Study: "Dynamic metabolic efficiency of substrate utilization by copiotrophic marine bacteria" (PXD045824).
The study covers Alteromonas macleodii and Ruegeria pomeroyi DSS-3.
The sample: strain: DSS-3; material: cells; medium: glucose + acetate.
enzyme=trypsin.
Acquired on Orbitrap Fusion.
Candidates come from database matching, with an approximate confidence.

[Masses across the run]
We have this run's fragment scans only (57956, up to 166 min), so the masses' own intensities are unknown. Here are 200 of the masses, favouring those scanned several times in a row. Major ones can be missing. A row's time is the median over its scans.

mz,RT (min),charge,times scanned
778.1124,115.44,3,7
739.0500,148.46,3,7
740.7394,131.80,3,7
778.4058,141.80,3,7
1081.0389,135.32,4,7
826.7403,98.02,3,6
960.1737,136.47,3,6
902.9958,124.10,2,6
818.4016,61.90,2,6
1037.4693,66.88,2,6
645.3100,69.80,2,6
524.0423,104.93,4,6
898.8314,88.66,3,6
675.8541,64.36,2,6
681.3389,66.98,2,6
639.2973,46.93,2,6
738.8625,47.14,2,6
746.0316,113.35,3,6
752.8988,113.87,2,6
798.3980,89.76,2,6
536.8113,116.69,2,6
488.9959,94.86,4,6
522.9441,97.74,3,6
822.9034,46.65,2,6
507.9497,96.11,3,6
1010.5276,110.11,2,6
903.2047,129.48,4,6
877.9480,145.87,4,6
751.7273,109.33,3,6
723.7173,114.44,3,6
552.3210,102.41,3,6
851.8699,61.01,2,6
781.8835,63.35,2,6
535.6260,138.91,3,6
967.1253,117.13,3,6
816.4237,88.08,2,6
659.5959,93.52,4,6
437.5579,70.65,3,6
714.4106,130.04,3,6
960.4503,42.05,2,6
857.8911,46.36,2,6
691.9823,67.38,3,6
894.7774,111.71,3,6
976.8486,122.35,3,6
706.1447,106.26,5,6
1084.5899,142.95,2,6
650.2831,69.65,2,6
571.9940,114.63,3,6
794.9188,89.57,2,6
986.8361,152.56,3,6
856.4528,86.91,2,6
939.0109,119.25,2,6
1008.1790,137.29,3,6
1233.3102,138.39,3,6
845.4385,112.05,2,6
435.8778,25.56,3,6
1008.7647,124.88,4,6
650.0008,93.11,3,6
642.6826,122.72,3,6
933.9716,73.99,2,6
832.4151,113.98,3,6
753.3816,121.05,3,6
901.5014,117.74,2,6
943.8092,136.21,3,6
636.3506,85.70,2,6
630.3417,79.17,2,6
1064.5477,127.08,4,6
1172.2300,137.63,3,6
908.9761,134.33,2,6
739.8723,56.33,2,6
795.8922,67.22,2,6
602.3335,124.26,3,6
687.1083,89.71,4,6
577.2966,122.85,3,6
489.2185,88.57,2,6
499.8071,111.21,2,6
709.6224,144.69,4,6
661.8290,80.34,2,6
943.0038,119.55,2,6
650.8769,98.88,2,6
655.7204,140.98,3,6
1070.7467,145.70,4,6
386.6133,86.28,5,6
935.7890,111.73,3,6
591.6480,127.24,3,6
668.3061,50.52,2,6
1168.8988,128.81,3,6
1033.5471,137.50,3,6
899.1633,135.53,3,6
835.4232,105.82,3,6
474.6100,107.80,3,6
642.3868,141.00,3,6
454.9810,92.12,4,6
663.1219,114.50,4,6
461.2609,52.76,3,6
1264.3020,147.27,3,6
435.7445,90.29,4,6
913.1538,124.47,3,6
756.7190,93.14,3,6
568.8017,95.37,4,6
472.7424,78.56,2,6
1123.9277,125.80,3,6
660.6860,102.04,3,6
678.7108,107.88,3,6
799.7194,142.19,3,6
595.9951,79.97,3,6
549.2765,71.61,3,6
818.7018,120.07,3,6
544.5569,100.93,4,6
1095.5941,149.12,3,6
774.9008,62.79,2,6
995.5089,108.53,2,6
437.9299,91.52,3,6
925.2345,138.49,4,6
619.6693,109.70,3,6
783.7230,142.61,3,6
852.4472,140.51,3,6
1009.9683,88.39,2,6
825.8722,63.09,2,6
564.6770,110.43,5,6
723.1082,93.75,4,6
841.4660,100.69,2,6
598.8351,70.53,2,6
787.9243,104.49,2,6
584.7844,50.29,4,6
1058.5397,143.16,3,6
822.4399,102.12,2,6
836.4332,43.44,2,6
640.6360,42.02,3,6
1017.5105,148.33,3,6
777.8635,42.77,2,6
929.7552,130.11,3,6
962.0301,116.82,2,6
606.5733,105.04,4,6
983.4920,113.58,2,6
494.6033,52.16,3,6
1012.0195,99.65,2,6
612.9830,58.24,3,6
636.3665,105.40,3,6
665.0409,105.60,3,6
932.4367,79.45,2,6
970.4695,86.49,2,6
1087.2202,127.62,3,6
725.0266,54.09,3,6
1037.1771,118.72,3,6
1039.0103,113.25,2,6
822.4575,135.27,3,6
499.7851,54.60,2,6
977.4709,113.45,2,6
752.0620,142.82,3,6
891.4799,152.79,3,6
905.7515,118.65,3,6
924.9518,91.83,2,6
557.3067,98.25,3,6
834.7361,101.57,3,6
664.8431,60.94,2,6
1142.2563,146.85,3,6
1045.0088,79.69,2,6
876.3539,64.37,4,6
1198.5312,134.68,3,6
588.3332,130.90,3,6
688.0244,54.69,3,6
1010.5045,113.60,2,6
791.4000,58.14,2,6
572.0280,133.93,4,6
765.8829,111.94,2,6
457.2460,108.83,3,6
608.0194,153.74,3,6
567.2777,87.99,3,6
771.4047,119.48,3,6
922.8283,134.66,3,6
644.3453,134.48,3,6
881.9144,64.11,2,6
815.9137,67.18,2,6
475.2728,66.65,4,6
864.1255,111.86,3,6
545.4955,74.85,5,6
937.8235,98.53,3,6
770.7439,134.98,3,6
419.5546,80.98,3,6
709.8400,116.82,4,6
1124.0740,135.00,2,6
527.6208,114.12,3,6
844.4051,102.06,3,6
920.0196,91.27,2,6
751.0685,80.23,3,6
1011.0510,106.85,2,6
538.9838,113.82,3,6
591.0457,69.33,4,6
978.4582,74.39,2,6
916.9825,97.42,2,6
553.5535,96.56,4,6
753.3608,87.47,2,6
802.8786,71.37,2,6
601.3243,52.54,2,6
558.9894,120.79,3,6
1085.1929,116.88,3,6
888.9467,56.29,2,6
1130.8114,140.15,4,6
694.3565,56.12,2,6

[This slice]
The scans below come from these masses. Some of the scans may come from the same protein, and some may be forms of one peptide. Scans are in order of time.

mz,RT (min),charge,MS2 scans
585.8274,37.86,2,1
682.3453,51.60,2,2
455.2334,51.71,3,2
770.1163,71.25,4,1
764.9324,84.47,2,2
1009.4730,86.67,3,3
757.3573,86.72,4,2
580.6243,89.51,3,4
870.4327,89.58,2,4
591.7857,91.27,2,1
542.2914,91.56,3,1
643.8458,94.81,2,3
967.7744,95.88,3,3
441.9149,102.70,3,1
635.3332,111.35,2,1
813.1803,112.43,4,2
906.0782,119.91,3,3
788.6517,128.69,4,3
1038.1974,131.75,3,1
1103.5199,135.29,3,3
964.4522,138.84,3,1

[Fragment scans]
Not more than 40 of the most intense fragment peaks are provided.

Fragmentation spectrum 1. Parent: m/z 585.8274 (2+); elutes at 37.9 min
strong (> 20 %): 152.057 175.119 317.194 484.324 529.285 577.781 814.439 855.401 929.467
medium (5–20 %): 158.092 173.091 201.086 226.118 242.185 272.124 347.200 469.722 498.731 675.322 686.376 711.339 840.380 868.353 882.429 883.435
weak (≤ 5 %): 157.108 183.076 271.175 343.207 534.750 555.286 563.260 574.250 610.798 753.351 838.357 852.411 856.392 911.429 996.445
Peak labels:
484.32 y4+
929.47 y8+
175.12 y1+
529.29 y9++
814.44 y7+
158.09 y1-NH3+
242.19 b2+
686.38 y6+
271.18 y2-NH3+
157.11 y1-H2O+
Candidates, best first:
* IKDQSDPVIR | almost certain
Source protein: Thiamine-phosphate synthase (thiE, Q5LWJ0)

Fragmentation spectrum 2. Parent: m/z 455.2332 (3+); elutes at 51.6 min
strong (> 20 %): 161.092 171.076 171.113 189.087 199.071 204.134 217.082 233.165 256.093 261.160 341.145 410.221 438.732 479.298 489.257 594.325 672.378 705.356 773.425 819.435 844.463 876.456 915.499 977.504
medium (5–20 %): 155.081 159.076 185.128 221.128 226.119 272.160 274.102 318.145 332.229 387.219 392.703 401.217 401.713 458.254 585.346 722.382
Peak labels:
189.09 a2+
410.22 y7++
256.09 b3-H2O+
199.07 b2-H2O+
438.73 y8++
594.33 y5+
204.13 y2+
489.26 y9++
819.44 y7+
876.46 y8+
217.08 b2+
479.30 y4+
977.50 y9+
171.11 int GI
705.36 y6-NH3+
341.15 int PQD
722.38 y6+
226.12 int PQ
332.23 y3+
274.10 b3+
401.22 y7-H2O++
159.08 int TG
155.08 int GP
272.16 int TGI
Candidates, best first:
* DTGITGPQDFKGK | almost certain
Source protein: Thiamine pyrimidine synthase (SPO1788, Q5LSI0)

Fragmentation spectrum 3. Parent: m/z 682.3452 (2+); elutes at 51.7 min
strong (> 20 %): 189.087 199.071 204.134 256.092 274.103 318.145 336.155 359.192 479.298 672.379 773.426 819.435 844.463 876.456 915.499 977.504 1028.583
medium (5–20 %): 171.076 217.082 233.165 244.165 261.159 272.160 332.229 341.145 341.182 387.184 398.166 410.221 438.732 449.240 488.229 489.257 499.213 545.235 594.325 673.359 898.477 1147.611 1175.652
The same neutral mass as scan 2, at another charge and at about the same time. Shared peaks include that scan's y4+, y5+, y7+, y7++, y8+, y8++, y9+ and y9++.
Peak labels:
977.50 y9+
256.09 b3-H2O+
876.46 y8+
274.10 b3+
199.07 b2-H2O+
819.44 y7+
189.09 a2+
359.19 a4+
204.13 y2+
479.30 y4+
332.23 y3+
489.26 y9++
217.08 b2+
272.16 int TGI
341.15 int PQD
1147.61 y11+
594.33 y5+
410.22 y7++
398.17 int GPQD
387.18 b4+
438.73 y8++
Candidates, best first:
* DTGITGPQDFKGK | almost certain
Source protein: Thiamine pyrimidine synthase (SPO1788, Q5LSI0)

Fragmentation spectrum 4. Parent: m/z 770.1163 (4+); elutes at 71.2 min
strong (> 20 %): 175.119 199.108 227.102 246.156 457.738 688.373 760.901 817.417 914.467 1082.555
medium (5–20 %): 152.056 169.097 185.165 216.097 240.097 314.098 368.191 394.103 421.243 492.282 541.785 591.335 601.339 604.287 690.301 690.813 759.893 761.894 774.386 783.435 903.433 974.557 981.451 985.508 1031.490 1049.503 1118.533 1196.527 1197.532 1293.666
Peak labels:
914.47 y9+
1082.56 y11+
457.74 y9++
688.37 y7+
175.12 y1+
227.10 int PE
199.11 int TP
817.42 y8+
903.43 b9-H2O+
169.10 int PA
240.10 b2-H2O+
1118.53 b11-H2O+
985.51 y10+
690.30 b13++
774.39 b8-H2O+
601.34 y6+
1031.49 b10-H2O+
541.79 y11++
216.10 int QS
1049.50 b10+
604.29 b6-H2O+
Candidates, best first:
* EQGVAHVAEQSQDLEDSATPAPESGGNVVR | highly likely
Source protein: Transcriptional regulator, MerR family (SPO2496, Q5LQJ3)

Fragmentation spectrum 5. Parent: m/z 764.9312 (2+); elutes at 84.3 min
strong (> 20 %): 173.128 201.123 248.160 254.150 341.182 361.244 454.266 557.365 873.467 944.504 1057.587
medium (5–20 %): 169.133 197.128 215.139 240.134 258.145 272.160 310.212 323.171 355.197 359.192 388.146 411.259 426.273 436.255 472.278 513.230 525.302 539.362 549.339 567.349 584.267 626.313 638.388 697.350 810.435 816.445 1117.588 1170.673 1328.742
Peak labels:
557.37 y5+
944.50 y10+
873.47 y9+
173.13 a2+
1057.59 y11+
201.12 b2+
454.27 b5-H2O+
254.15 int GTL-H2O
248.16 y2+
341.18 b4-H2O+
361.24 y3+
197.13 int PV
310.21 int PVI
359.19 b4+
258.15 b3+
567.35 b6-H2O+
272.16 int GTL
816.45 y8+
1170.67 y12+
1328.74 y14+
215.14 int TL
240.13 b3-H2O+
169.13 int PV-CO
411.26 int PVIT
638.39 b7-H2O+
472.28 b5+
Candidates, best first:
* TVGTLLAGGSDPVITK | almost certain
Source protein: Thiamine pyrimidine synthase (SPO1788, Q5LSI0)

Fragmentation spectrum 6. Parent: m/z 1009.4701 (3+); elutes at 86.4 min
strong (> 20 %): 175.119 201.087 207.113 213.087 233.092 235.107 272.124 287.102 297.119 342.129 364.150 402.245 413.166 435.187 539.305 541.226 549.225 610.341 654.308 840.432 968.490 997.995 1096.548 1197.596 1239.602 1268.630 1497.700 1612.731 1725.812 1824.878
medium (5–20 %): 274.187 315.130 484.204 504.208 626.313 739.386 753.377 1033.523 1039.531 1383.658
Peak labels:
235.11 b2+
207.11 a2+
364.15 b3+
1239.60 y24++
1096.55 y10+
1197.60 y11+
342.13 int PDE
1268.63 y12+
1725.81 y16+
1612.73 y15+
1824.88 y17+
1497.70 y14+
610.34 y5+
413.17 int PDEA
840.43 y7+
539.31 y4+
201.09 int AE
402.25 y3+
175.12 y1+
968.49 y8+
435.19 b4+
549.23 b5+
998.00 y19++
297.12 int EAN-H2O
272.12 int AEA
213.09 int PD
541.23 int PDEAAG
274.19 y2+
739.39 y6+
484.20 int PDEAA
315.13 int EAN
1383.66 y13+
1033.52 y20++
1039.53 y9+
Candidates, best first:
* YAEANPDEAAGIVLDNDATGAQTEAHQVR | almost certain
Source protein: Thiamine pyrimidine synthase (SPO1788, Q5LSI0)

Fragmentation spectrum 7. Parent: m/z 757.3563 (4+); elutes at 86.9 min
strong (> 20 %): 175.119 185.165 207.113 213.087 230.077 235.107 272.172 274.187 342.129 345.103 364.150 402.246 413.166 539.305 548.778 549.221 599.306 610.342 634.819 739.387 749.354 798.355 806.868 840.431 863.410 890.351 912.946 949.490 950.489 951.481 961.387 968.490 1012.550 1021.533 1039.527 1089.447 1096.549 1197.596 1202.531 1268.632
The same neutral mass as scan 6, at another charge and at about the same time. The peaks in common include that scan's y5+, y6+, y7+, y8+, y9+, y10+, y11+ and y12+.
Peak labels:
1096.55 y10+
1089.45 b11+
1197.60 y11+
840.43 y7+
806.87 y15++
207.11 a2+
863.41 y16++
968.49 y8+
235.11 b2+
610.34 y5+
912.95 y17++
539.31 y4+
402.25 y3+
175.12 y1+
342.13 int PDE
739.39 y6+
890.35 b8+
749.35 y14++
1039.53 y9+
345.10 int DND
1268.63 y12+
961.39 b9+
599.31 y11++
413.17 int PDEA
634.82 y12++
274.19 y2+
548.78 y10++
798.36 y15-NH3++
213.09 int PD
230.08 int DN
364.15 b3+
1202.53 b12+
Candidates, best first:
* YAEANPDEAAGIVLDNDATGAQTEAHQVR | almost certain
Source protein: Thiamine pyrimidine synthase (SPO1788, Q5LSI0)

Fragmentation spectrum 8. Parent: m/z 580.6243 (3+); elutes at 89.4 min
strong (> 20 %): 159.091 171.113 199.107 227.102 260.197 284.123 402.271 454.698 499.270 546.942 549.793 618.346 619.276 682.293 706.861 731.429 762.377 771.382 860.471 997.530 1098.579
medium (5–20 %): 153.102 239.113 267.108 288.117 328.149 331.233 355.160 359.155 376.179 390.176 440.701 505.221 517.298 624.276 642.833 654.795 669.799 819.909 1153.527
Peak labels:
199.11 b2+
546.94 y15+++
171.11 a2+
706.86 y13++
860.47 y8+
402.27 y4+
260.20 y2+
731.43 y7+
771.38 y14++
227.10 int PE
159.09 Imm-W
618.35 y6+
997.53 y9+
499.27 y9++
762.38 y14-H2O++
1098.58 y10+
549.79 y10++
284.12 int PEG
331.23 y3+
669.80 b12++
355.16 int PEGA
505.22 b9++
239.11 int TH
819.91 y15++
359.16 int TDAA
440.70 b8++
642.83 y11++
288.12 int TDA
328.15 b3+
517.30 y5+
267.11 int HE
624.28 b6-H2O+
Candidates, best first:
* TPEGAWTHEITDAALK | almost certain
Source protein: Thiamine pyrimidine synthase (SPO1788, Q5LSI0)

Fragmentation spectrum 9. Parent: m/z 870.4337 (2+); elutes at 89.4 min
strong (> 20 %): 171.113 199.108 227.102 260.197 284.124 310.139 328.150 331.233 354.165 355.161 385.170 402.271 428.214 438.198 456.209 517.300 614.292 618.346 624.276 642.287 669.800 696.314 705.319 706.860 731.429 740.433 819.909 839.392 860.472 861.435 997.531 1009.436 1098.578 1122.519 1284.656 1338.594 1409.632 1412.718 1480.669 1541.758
Same neutral mass as scan 8, in a different charge state and at about the same time. Shared peaks include that scan's y5+, y6+, y7+, y8+, y9+, y10+, y13++ and y15++.
Peak labels:
260.20 y2+
402.27 y4+
1098.58 y10+
997.53 y9+
669.80 b12++
1284.66 y11+
199.11 b2+
819.91 y15++
1480.67 b14+
456.21 b5+
171.11 a2+
860.47 y8+
618.35 y6+
331.23 y3+
705.32 b13++
706.86 y13++
731.43 y7+
438.20 b5-H2O+
1338.59 b12+
1122.52 b10+
861.44 p-H2O++
1412.72 y13+
355.16 int PEGA
284.12 int PEG
310.14 b3-H2O+
227.10 int PE
1009.44 b9+
428.21 a5+
1409.63 b13+
385.17 b4+
696.31 b13-H2O++
614.29 a6+
328.15 b3+
517.30 y5+
1541.76 y14+
642.29 b6+
624.28 b6-H2O+
Candidates, best first:
* TPEGAWTHEITDAALK | almost certain
Source protein: Thiamine pyrimidine synthase (SPO1788, Q5LSI0)

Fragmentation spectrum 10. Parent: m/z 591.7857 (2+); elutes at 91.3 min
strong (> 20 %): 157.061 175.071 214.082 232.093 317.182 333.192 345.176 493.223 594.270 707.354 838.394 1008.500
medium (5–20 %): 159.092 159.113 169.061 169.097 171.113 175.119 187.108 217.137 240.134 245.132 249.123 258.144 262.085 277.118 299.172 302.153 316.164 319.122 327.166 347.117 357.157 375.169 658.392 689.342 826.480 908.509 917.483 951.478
Peak labels:
838.39 y6+
214.08 b3-H2O+
594.27 y4+
707.35 y5+
232.09 b3+
333.19 y2+
493.22 y3+
317.18 a4+
157.06 b2-H2O+
1008.50 y8+
175.07 b2+
345.18 b4+
262.09 int TC(cam)
217.14 int LM-CO
357.16 int LTC(cam)-H2O
319.12 int C(cam)W-CO
258.14 int SGL
171.11 int GL
159.09 Imm-W
245.13 int LM
240.13 int SGL-H2O
951.48 y7+
347.12 int C(cam)W
375.17 int LTC(cam)
327.17 b4-H2O+
302.15 int GLM
689.34 y5-H2O+
316.16 y2-NH3+
Candidates, best first:
* SSGLMLTC(cam)WK | almost certain
Source protein: Thiamine pyrimidine synthase (SPO1788, Q5LSI0)

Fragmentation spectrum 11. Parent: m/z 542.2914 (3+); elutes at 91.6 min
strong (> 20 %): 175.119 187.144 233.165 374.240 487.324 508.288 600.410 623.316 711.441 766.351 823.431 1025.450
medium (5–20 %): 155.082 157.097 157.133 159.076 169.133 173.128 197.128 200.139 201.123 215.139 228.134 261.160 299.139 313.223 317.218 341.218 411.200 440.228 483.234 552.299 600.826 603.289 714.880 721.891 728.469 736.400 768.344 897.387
Peak labels:
766.35 b6+
374.24 y4+
487.32 y5+
600.41 y6+
1025.45 b8+
711.44 y7-NH3+
299.14 a2+
897.39 b7+
483.23 b3+
341.22 int LLGG
228.13 int LGG
317.22 y3+
440.23 int RPAD
728.47 y7+
Candidates, best first:
* YYRPADMQLLGGIK | highly likely
Source protein: Transcriptional regulator, MerR family (SPO2496, Q5LQJ3)

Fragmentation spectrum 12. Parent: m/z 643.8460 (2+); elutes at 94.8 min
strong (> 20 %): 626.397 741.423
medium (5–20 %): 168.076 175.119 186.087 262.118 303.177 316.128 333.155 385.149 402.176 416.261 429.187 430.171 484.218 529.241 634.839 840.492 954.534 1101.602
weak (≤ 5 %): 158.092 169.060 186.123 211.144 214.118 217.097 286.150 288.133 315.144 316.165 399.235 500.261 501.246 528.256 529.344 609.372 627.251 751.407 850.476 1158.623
Peak labels:
626.40 y5+
741.42 y6+
634.84 p-H2O++
954.53 y8+
430.17 b4-NH3+
168.08 b2-H2O+
175.12 y1+
262.12 int FN
316.13 b3-NH3+
840.49 y7+
186.09 b2+
529.24 b5-NH3+
333.16 b3+
303.18 y2+
1101.60 y9+
416.26 y3+
429.19 b4-H2O+
609.37 y5-NH3+
1158.62 y10+
158.09 a2+
315.14 b3-H2O+
286.15 y2-NH3+
528.26 b5-H2O+
211.14 int PL
186.12 int NV-CO
169.06 b2-NH3+
529.34 y4+
399.24 y3-NH3+
214.12 int NV
Candidates, best first:
* QGFNVDPLLQR | almost certain
Source protein: Thiamine pyrimidine synthase (SPO1788, Q5LSI0)

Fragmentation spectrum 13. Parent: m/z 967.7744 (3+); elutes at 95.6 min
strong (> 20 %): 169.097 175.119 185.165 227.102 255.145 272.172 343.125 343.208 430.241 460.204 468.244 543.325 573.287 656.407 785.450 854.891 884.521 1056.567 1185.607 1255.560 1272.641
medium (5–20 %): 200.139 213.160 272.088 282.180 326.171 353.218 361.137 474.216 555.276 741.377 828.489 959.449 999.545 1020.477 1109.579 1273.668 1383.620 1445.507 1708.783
Peak labels:
430.24 y4+
543.33 y5+
1056.57 y10+
785.45 y7+
272.17 y2+
343.21 y3+
656.41 y6+
175.12 y1+
884.52 y8+
573.29 b6+
1185.61 y11+
255.15 y2-NH3+
1272.64 y12+
185.17 a2+
169.10 int AP
468.24 int PALAD
555.28 b6-H2O+
282.18 b3-H2O+
361.14 int SDSA
999.55 y9+
353.22 int APAL
213.16 b2+
741.38 b8+
Candidates, best first:
* IVSDSAPALADEDDDDSEGDVEILSAPR | almost certain
Source protein: Transcriptional regulator, MerR family (SPO2496, Q5LQJ3)

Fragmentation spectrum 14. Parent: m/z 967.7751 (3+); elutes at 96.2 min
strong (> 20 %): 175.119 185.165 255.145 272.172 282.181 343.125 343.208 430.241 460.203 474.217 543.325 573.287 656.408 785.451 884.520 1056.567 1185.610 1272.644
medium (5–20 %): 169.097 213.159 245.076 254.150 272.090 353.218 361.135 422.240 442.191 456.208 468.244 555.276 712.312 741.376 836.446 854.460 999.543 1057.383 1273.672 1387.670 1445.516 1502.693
Same precursor as scan 13. Shared peaks include scan 13's y5+, y6+, y7+, y8+, y9+, y10+, y11+ and y12+.
Peak labels:
430.24 y4+
543.33 y5+
1056.57 y10+
785.45 y7+
343.21 y3+
272.17 y2+
656.41 y6+
884.52 y8+
573.29 b6+
175.12 y1+
1272.64 y12+
255.15 y2-NH3+
1185.61 y11+
282.18 b3-H2O+
185.17 a2+
353.22 int APAL
468.24 int PALAD
169.10 int AP
999.54 y9+
361.14 int SDSA
555.28 b6-H2O+
213.16 b2+
854.46 b9+
741.38 b8+
1502.69 y14+
1387.67 y13+
245.08 int DE
836.45 b9-H2O+
Candidates, best first:
* IVSDSAPALADEDDDDSEGDVEILSAPR | almost certain
Source protein: Transcriptional regulator, MerR family (SPO2496, Q5LQJ3)

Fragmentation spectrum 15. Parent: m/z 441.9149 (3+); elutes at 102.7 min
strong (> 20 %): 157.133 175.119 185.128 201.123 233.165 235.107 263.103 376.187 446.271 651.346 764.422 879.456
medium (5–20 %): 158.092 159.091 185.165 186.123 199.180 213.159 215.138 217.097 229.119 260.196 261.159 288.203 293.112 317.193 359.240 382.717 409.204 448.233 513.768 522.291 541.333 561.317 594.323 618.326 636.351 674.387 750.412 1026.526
Peak labels:
157.13 a2+
175.12 y1+
879.46 y7+
185.13 b2+
1026.53 y8+
513.77 y8++
158.09 y1-NH3+
Candidates, best first:
* LALFRDHPQAR | less likely
Source protein: Uncharacterized protein (HW564_03485, A0A850LDE4), if the peptide is right

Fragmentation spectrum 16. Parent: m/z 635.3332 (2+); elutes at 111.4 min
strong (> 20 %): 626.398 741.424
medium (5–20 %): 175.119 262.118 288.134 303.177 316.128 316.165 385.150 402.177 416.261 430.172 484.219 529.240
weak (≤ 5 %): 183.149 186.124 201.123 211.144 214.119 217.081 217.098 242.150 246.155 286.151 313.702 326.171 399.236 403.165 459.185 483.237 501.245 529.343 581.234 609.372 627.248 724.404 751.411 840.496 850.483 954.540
Against scan 12, this peptide measures about 17.03 Da lighter. Shared peaks include that scan's y1+, y2+, y3+, y4+, y5+, y6+, y7+ and y8+. Shifted by that mass: that scan's b3+ to 316.13.
Peak labels:
626.40 y5+
741.42 y6+
430.17 b4+
529.24 b5+
262.12 int FN
175.12 y1+
303.18 y2+
416.26 y3+
288.13 a3+
402.18 a4+
316.13 b3+
609.37 y5-NH3+
840.50 y7+
186.12 int NV-CO
211.14 int PL
286.15 y2-NH3+
183.15 int PL-CO
529.34 y4+
501.25 a5+
326.17 int DPL
214.12 int NV
313.70 y5++
724.40 y6-NH3+
242.15 int LQ
399.24 y3-NH3+
954.54 y8+
Candidates, best first:
* (pyro)-QGFNVDPLLQR | almost certain
Source protein: Thiamine pyrimidine synthase (SPO1788, Q5LSI0)

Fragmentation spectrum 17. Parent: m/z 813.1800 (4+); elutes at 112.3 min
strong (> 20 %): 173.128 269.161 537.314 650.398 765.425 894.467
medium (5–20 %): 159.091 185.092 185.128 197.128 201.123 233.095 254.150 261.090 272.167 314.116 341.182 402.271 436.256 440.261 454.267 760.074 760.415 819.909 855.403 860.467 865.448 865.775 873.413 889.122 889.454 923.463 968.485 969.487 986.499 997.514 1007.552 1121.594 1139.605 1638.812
Relative to scan 9, the neutral mass is about 1509.84 Da heavier. Shared peaks include that scan's y4+, y8+ and y15++.
Peak labels:
173.13 a2+
201.12 b2+
889.45 y26+++ isotope
760.42 y21+++ isotope
865.78 y25+++ isotope
159.09 Imm-W
1638.81 y15+
402.27 y4+
454.27 b5-H2O+
1139.61 y21++
819.91 y15++
341.18 b4-H2O+
760.07 y21+++
865.45 y25+++
860.47 y8+
889.12 y26+++
Candidates, best first:
* TVGTLLAGGSDPVITKTPEGAWTHEITDAALK | highly likely
Source protein: Thiamine pyrimidine synthase (SPO1788, Q5LSI0)
Probably co-isolated: EMAADNKILGQFNLEDIPPAPR, charge 3, m/z 813.75; its peaks: b2+ 261.09, y4+ 440.26, y5+ 537.31, y6+ 650.40, y7+ 765.43, b8+ 873.41, y8+ 894.47, b9+ 986.50, y9+ 1007.55, y10+ 1121.59

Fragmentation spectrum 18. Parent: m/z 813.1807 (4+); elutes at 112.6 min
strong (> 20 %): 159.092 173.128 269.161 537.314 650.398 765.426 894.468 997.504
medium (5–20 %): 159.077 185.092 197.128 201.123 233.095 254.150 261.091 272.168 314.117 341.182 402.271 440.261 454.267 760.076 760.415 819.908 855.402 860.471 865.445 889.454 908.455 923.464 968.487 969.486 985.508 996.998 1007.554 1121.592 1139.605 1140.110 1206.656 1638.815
The same precursor as scan 17 and at about the same time. The peaks in common include scan 17's b2+, y4+, y8+, y15+, y15++, y21++, y21+++ and y25+++.
Peak labels:
173.13 a2+
997.50 b30+++
159.09 Imm-W
201.12 b2+
760.42 y21+++ isotope
1140.11 y21++ isotope
1638.82 y15+
402.27 y4+
454.27 b5-H2O+
819.91 y15++
341.18 b4-H2O+
865.45 y25+++
860.47 y8+
1139.61 y21++
760.08 y21+++
Candidates, best first:
* TVGTLLAGGSDPVITKTPEGAWTHEITDAALK | about even
Source protein: Thiamine pyrimidine synthase (SPO1788, Q5LSI0), if the peptide is right
Probably co-isolated: EMAADNKILGQFNLEDIPPAPR, charge 3, m/z 813.75; its peaks: b2+ 261.09, y4+ 440.26, y5+ 537.31, y6+ 650.40, y7+ 765.43, y8+ 894.47, y9+ 1007.55, y10+ 1121.59

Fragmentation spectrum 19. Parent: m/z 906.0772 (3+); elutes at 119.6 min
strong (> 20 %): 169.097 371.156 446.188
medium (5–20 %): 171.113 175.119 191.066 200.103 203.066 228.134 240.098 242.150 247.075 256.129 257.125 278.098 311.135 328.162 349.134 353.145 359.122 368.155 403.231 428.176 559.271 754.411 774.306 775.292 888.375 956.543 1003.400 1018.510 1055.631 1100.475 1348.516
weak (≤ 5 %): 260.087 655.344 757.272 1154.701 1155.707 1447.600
Peak labels:
446.19 y5+
371.16 int PASD
256.13 int PAS
278.10 y3+
428.18 y5-H2O+
559.27 y6+
242.15 int VAA
191.07 y2+
774.31 b8+
247.08 b2+
349.13 y4+
260.09 y3-H2O+
Candidates, best first:
* MDANGDAVLDSEEVAAAQEAGLLPASDG | highly likely
Source protein: EF-hand domain-containing protein (KBY27_12970, A0A9Q3ZP59)

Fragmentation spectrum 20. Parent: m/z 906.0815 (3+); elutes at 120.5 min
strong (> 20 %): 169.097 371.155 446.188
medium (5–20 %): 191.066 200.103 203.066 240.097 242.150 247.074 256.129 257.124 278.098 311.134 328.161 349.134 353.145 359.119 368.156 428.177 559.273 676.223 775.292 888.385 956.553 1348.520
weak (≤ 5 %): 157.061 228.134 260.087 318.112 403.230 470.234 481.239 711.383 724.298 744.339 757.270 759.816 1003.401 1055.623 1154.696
The same precursor as scan 19. Shared peaks include scan 19's b2+, y2+, y3+, y4+, y5+ and y6+.
Peak labels:
446.19 y5+
169.10 int PA
371.16 int PASD
256.13 int PAS
203.07 int DS
428.18 y5-H2O+
278.10 y3+
559.27 y6+
191.07 y2+
200.10 int AQ
242.15 int VAA
247.07 b2+
349.13 y4+
318.11 b3+
260.09 y3-H2O+
Candidates, best first:
* MDANGDAVLDSEEVAAAQEAGLLPASDG | highly likely
Source protein: EF-hand domain-containing protein (KBY27_12970, A0A9Q3ZP59)

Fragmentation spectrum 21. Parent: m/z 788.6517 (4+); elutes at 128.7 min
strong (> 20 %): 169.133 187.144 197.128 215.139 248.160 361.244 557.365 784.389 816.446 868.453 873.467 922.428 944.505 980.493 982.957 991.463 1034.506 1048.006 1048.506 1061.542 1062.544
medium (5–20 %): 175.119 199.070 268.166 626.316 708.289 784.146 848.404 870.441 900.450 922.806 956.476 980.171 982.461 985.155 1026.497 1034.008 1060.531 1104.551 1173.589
Peak labels:
557.37 y5+
873.47 y9+
944.51 y10+
197.13 b2-H2O+
1048.51 b21++ isotope
248.16 y2+
1048.01 b21++
991.46 b20++
187.14 a2+
215.14 b2+
784.39 p-NH3++++
361.24 y3+
816.45 y8+
982.96 b20-NH3++
268.17 b3-H2O+
982.46 b20-H2O++
784.15 p-H2O++++
1104.55 b22++
900.45 b10+
Candidates, best first:
* LTAGSNGALDPADFDRTVGTLLAGGSDPVITK + a sodium ion in place of a proton (+21.982 Da) (site open) | about even
Source protein: Thiamine pyrimidine synthase (SPO1788, Q5LSI0), if the peptide is right

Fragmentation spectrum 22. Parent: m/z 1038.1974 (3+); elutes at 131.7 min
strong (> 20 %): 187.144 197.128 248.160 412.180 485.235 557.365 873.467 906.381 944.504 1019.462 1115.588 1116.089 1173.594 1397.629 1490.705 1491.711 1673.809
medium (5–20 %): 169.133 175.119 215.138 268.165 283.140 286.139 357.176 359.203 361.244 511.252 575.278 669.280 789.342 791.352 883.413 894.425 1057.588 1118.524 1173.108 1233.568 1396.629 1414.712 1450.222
Peak labels:
557.37 y5+
1116.09 y22++ isotope
1115.59 y22++
197.13 b2-H2O+
873.47 y9+
944.50 y10+
248.16 y2+
187.14 a2+
268.17 b3-H2O+
215.14 b2+
361.24 y3+
1057.59 y11+
1173.11 y23++
883.41 b10+
357.18 int GALD
Candidates, best first:
* LTAGSN(-nh3)GALDPADFDRTVGTLLAGGSDPVITK | less likely
Source protein: Thiamine pyrimidine synthase (SPO1788, Q5LSI0), if the peptide is right

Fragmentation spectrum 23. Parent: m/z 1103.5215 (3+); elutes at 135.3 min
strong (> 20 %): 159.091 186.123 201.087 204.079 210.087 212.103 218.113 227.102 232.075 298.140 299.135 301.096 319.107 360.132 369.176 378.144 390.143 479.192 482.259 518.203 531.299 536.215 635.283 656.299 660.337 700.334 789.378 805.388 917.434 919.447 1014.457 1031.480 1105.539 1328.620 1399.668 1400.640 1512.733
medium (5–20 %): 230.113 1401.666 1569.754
Peak labels:
218.11 y2+
1031.48 b9+
378.14 y3+
635.28 y6+
390.14 int GTC(cam)A
536.22 y5+
298.14 int PEA
232.08 int C(cam)A
227.10 int PE
301.10 int GTC(cam)-H2O
159.09 Imm-W
319.11 int GTC(cam)
518.20 y5-H2O+
917.43 b8+
201.09 y2-NH3+
204.08 int C(cam)A-CO
369.18 int PEAA
1512.73 b14+
660.34 b6+
919.45 b17-NH3++
531.30 b5+
1399.67 b13+
1014.46 b9-NH3+
789.38 b7+
805.39 y8+
186.12 int GK
700.33 b13++
212.10 int NP
1328.62 b12+
656.30 b12-NH3++
360.13 y3-H2O+
482.26 int PEAAL
479.19 y4+
230.11 int TQ
1569.75 b15+
Candidates, best first:
* MTGKIEEQNPEAALGWVTQQYEGLVGTC(cam)AQ | almost certain
Source protein: CvpA family protein (SPO2675, Q5LQ21)

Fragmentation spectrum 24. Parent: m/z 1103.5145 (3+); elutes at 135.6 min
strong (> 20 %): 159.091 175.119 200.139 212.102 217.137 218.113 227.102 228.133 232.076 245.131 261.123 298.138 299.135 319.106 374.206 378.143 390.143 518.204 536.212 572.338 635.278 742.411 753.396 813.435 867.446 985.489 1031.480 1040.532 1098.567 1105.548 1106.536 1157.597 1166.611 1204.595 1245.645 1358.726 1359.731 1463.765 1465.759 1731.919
Same precursor as scan 23 and at about the same time. Recurring here: that scan's b9+, y2+, y3+, y5+ and y6+.
Peak labels:
218.11 y2+
378.14 y3+
298.14 int PEA
1031.48 b9+
159.09 Imm-W
390.14 int GTC(cam)A
635.28 y6+
536.21 y5+
1106.54 b20++
518.20 y5-H2O+
319.11 int GTC(cam)
Candidates, best first:
* MTGKIEEQNPEAALGWVTQQYEGLVGTC(cam)AQ | about even
Source protein: CvpA family protein (SPO2675, Q5LQ21), if the peptide is right
Probably co-isolated: MIETPYLLFLGDAPDQLAAK, charge 2, m/z 1103.58; its peaks: b2+ 245.13, y7+ 742.41, y10+ 985.49, y12+ 1245.65, y13+ 1358.73, y16+ 1731.92

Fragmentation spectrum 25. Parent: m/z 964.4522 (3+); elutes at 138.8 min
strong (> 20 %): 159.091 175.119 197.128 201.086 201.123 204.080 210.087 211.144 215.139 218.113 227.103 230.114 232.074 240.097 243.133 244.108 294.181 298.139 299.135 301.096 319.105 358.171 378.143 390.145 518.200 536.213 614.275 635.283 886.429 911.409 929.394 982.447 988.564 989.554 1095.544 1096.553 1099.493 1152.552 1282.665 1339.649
Compared with scan 23, this peptide measures about 417.21 Da lighter. Recurring here: scan 23's y2+, y3+, y5+ and y6+. Shifted by that mass: scan 23's b6+ to 243.13 (b2+ here), b9+ to 614.28 (b5+ here), b12+ to 911.41 (b8+ here), b13+ to 982.45 (b9+ here), b15+ to 1152.55 (b11+ here).
Peak labels:
159.09 Imm-W
218.11 y2+
378.14 y3+
635.28 y6+
390.15 int GTC(cam)A
536.21 y5+
982.45 b9+
614.28 b5+
232.07 int C(cam)A
301.10 int GTC(cam)-H2O
243.13 b2+
1152.55 b11+
518.20 y5-H2O+
319.11 int GTC(cam)
227.10 int PE
358.17 int TQQ
230.11 int TQ
298.14 int PEA
204.08 int C(cam)A-CO
244.11 int GW
201.09 y2-NH3+
215.14 a2+
201.12 int VT
911.41 b8+
Candidates, best first:
* IEEQNPEAALGWVTQQYEGLVGTC(cam)AQ | highly likely
Source protein: CvpA family protein (SPO2675, Q5LQ21)

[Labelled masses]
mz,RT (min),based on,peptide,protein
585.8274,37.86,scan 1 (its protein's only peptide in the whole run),IKDQSDPVIR,thiE (rests on one peptide)
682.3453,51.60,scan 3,DTGITGPQDFKGK,Thiamine pyrimidine synthase (Q5LSI0)
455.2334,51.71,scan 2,DTGITGPQDFKGK,Thiamine pyrimidine synthase (Q5LSI0)
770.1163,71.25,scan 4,EQGVAHVAEQSQDLEDSATPAPESGGNVVR,"Transcriptional regulator, MerR family (Q5LQJ3)"
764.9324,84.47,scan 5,TVGTLLAGGSDPVITK,Thiamine pyrimidine synthase (Q5LSI0)
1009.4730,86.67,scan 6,YAEANPDEAAGIVLDNDATGAQTEAHQVR,Thiamine pyrimidine synthase (Q5LSI0)
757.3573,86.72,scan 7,YAEANPDEAAGIVLDNDATGAQTEAHQVR,Thiamine pyrimidine synthase (Q5LSI0)
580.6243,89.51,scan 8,TPEGAWTHEITDAALK,Thiamine pyrimidine synthase (Q5LSI0)
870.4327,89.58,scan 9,TPEGAWTHEITDAALK,Thiamine pyrimidine synthase (Q5LSI0)
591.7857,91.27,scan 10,SSGLMLTC(cam)WK,Thiamine pyrimidine synthase (Q5LSI0)
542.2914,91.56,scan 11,YYRPADMQLLGGIK,"Transcriptional regulator, MerR family (Q5LQJ3)"
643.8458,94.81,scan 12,QGFNVDPLLQR,Thiamine pyrimidine synthase (Q5LSI0)
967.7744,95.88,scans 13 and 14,IVSDSAPALADEDDDDSEGDVEILSAPR,"Transcriptional regulator, MerR family (Q5LQJ3)"
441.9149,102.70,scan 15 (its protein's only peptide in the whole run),LALFRDHPQAR (only a guess),"Uncharacterized protein (A0A850LDE4), if the peptide is right (rests on one peptide)"
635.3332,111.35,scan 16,(pyro)-QGFNVDPLLQR,Thiamine pyrimidine synthase (Q5LSI0)
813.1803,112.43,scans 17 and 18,TVGTLLAGGSDPVITKTPEGAWTHEITDAALK,Thiamine pyrimidine synthase (Q5LSI0)
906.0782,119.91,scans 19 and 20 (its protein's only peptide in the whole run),MDANGDAVLDSEEVAAAQEAGLLPASDG,EF-hand domain-containing protein (A0A9Q3ZP59) (rests on one peptide)
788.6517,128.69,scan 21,"LTAGSNGALDPADFDRTVGTLLAGGSDPVITK and a sodium ion in place of a proton (+21.982 Da), position not fixed by the fragments (only a guess)","Thiamine pyrimidine synthase (Q5LSI0), if the peptide is right"
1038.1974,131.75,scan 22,LTAGSN(-nh3)GALDPADFDRTVGTLLAGGSDPVITK (only a guess),"Thiamine pyrimidine synthase (Q5LSI0), if the peptide is right"
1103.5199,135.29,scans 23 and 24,MTGKIEEQNPEAALGWVTQQYEGLVGTC(cam)AQ,CvpA family protein (Q5LQ21)
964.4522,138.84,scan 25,IEEQNPEAALGWVTQQYEGLVGTC(cam)AQ,CvpA family protein (Q5LQ21)

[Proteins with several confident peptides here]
- Scans 2, 3, 5, 6, 7, 8, 9, 10, 12, 16 and 17: 7 peptides of Thiamine pyrimidine synthase (SPO1788, Q5LSI0). These scans cover residues 141-163, 199-209, 281-309 and 333-364 of its 364 residues. Scans 18, 21 and 22 may belong here too.
- Scans 4, 11, 13 and 14: 3 peptides of Transcriptional regulator, MerR family (SPO2496, Q5LQJ3). These scans cover residues 46-59, 78-107 and 137-164 of its 243 residues.
- Scans 23 and 25: 2 peptides of CvpA family protein (SPO2675, Q5LQ21). These scans cover residues 155-184 of its 184 residues. Scan 24 may belong here too.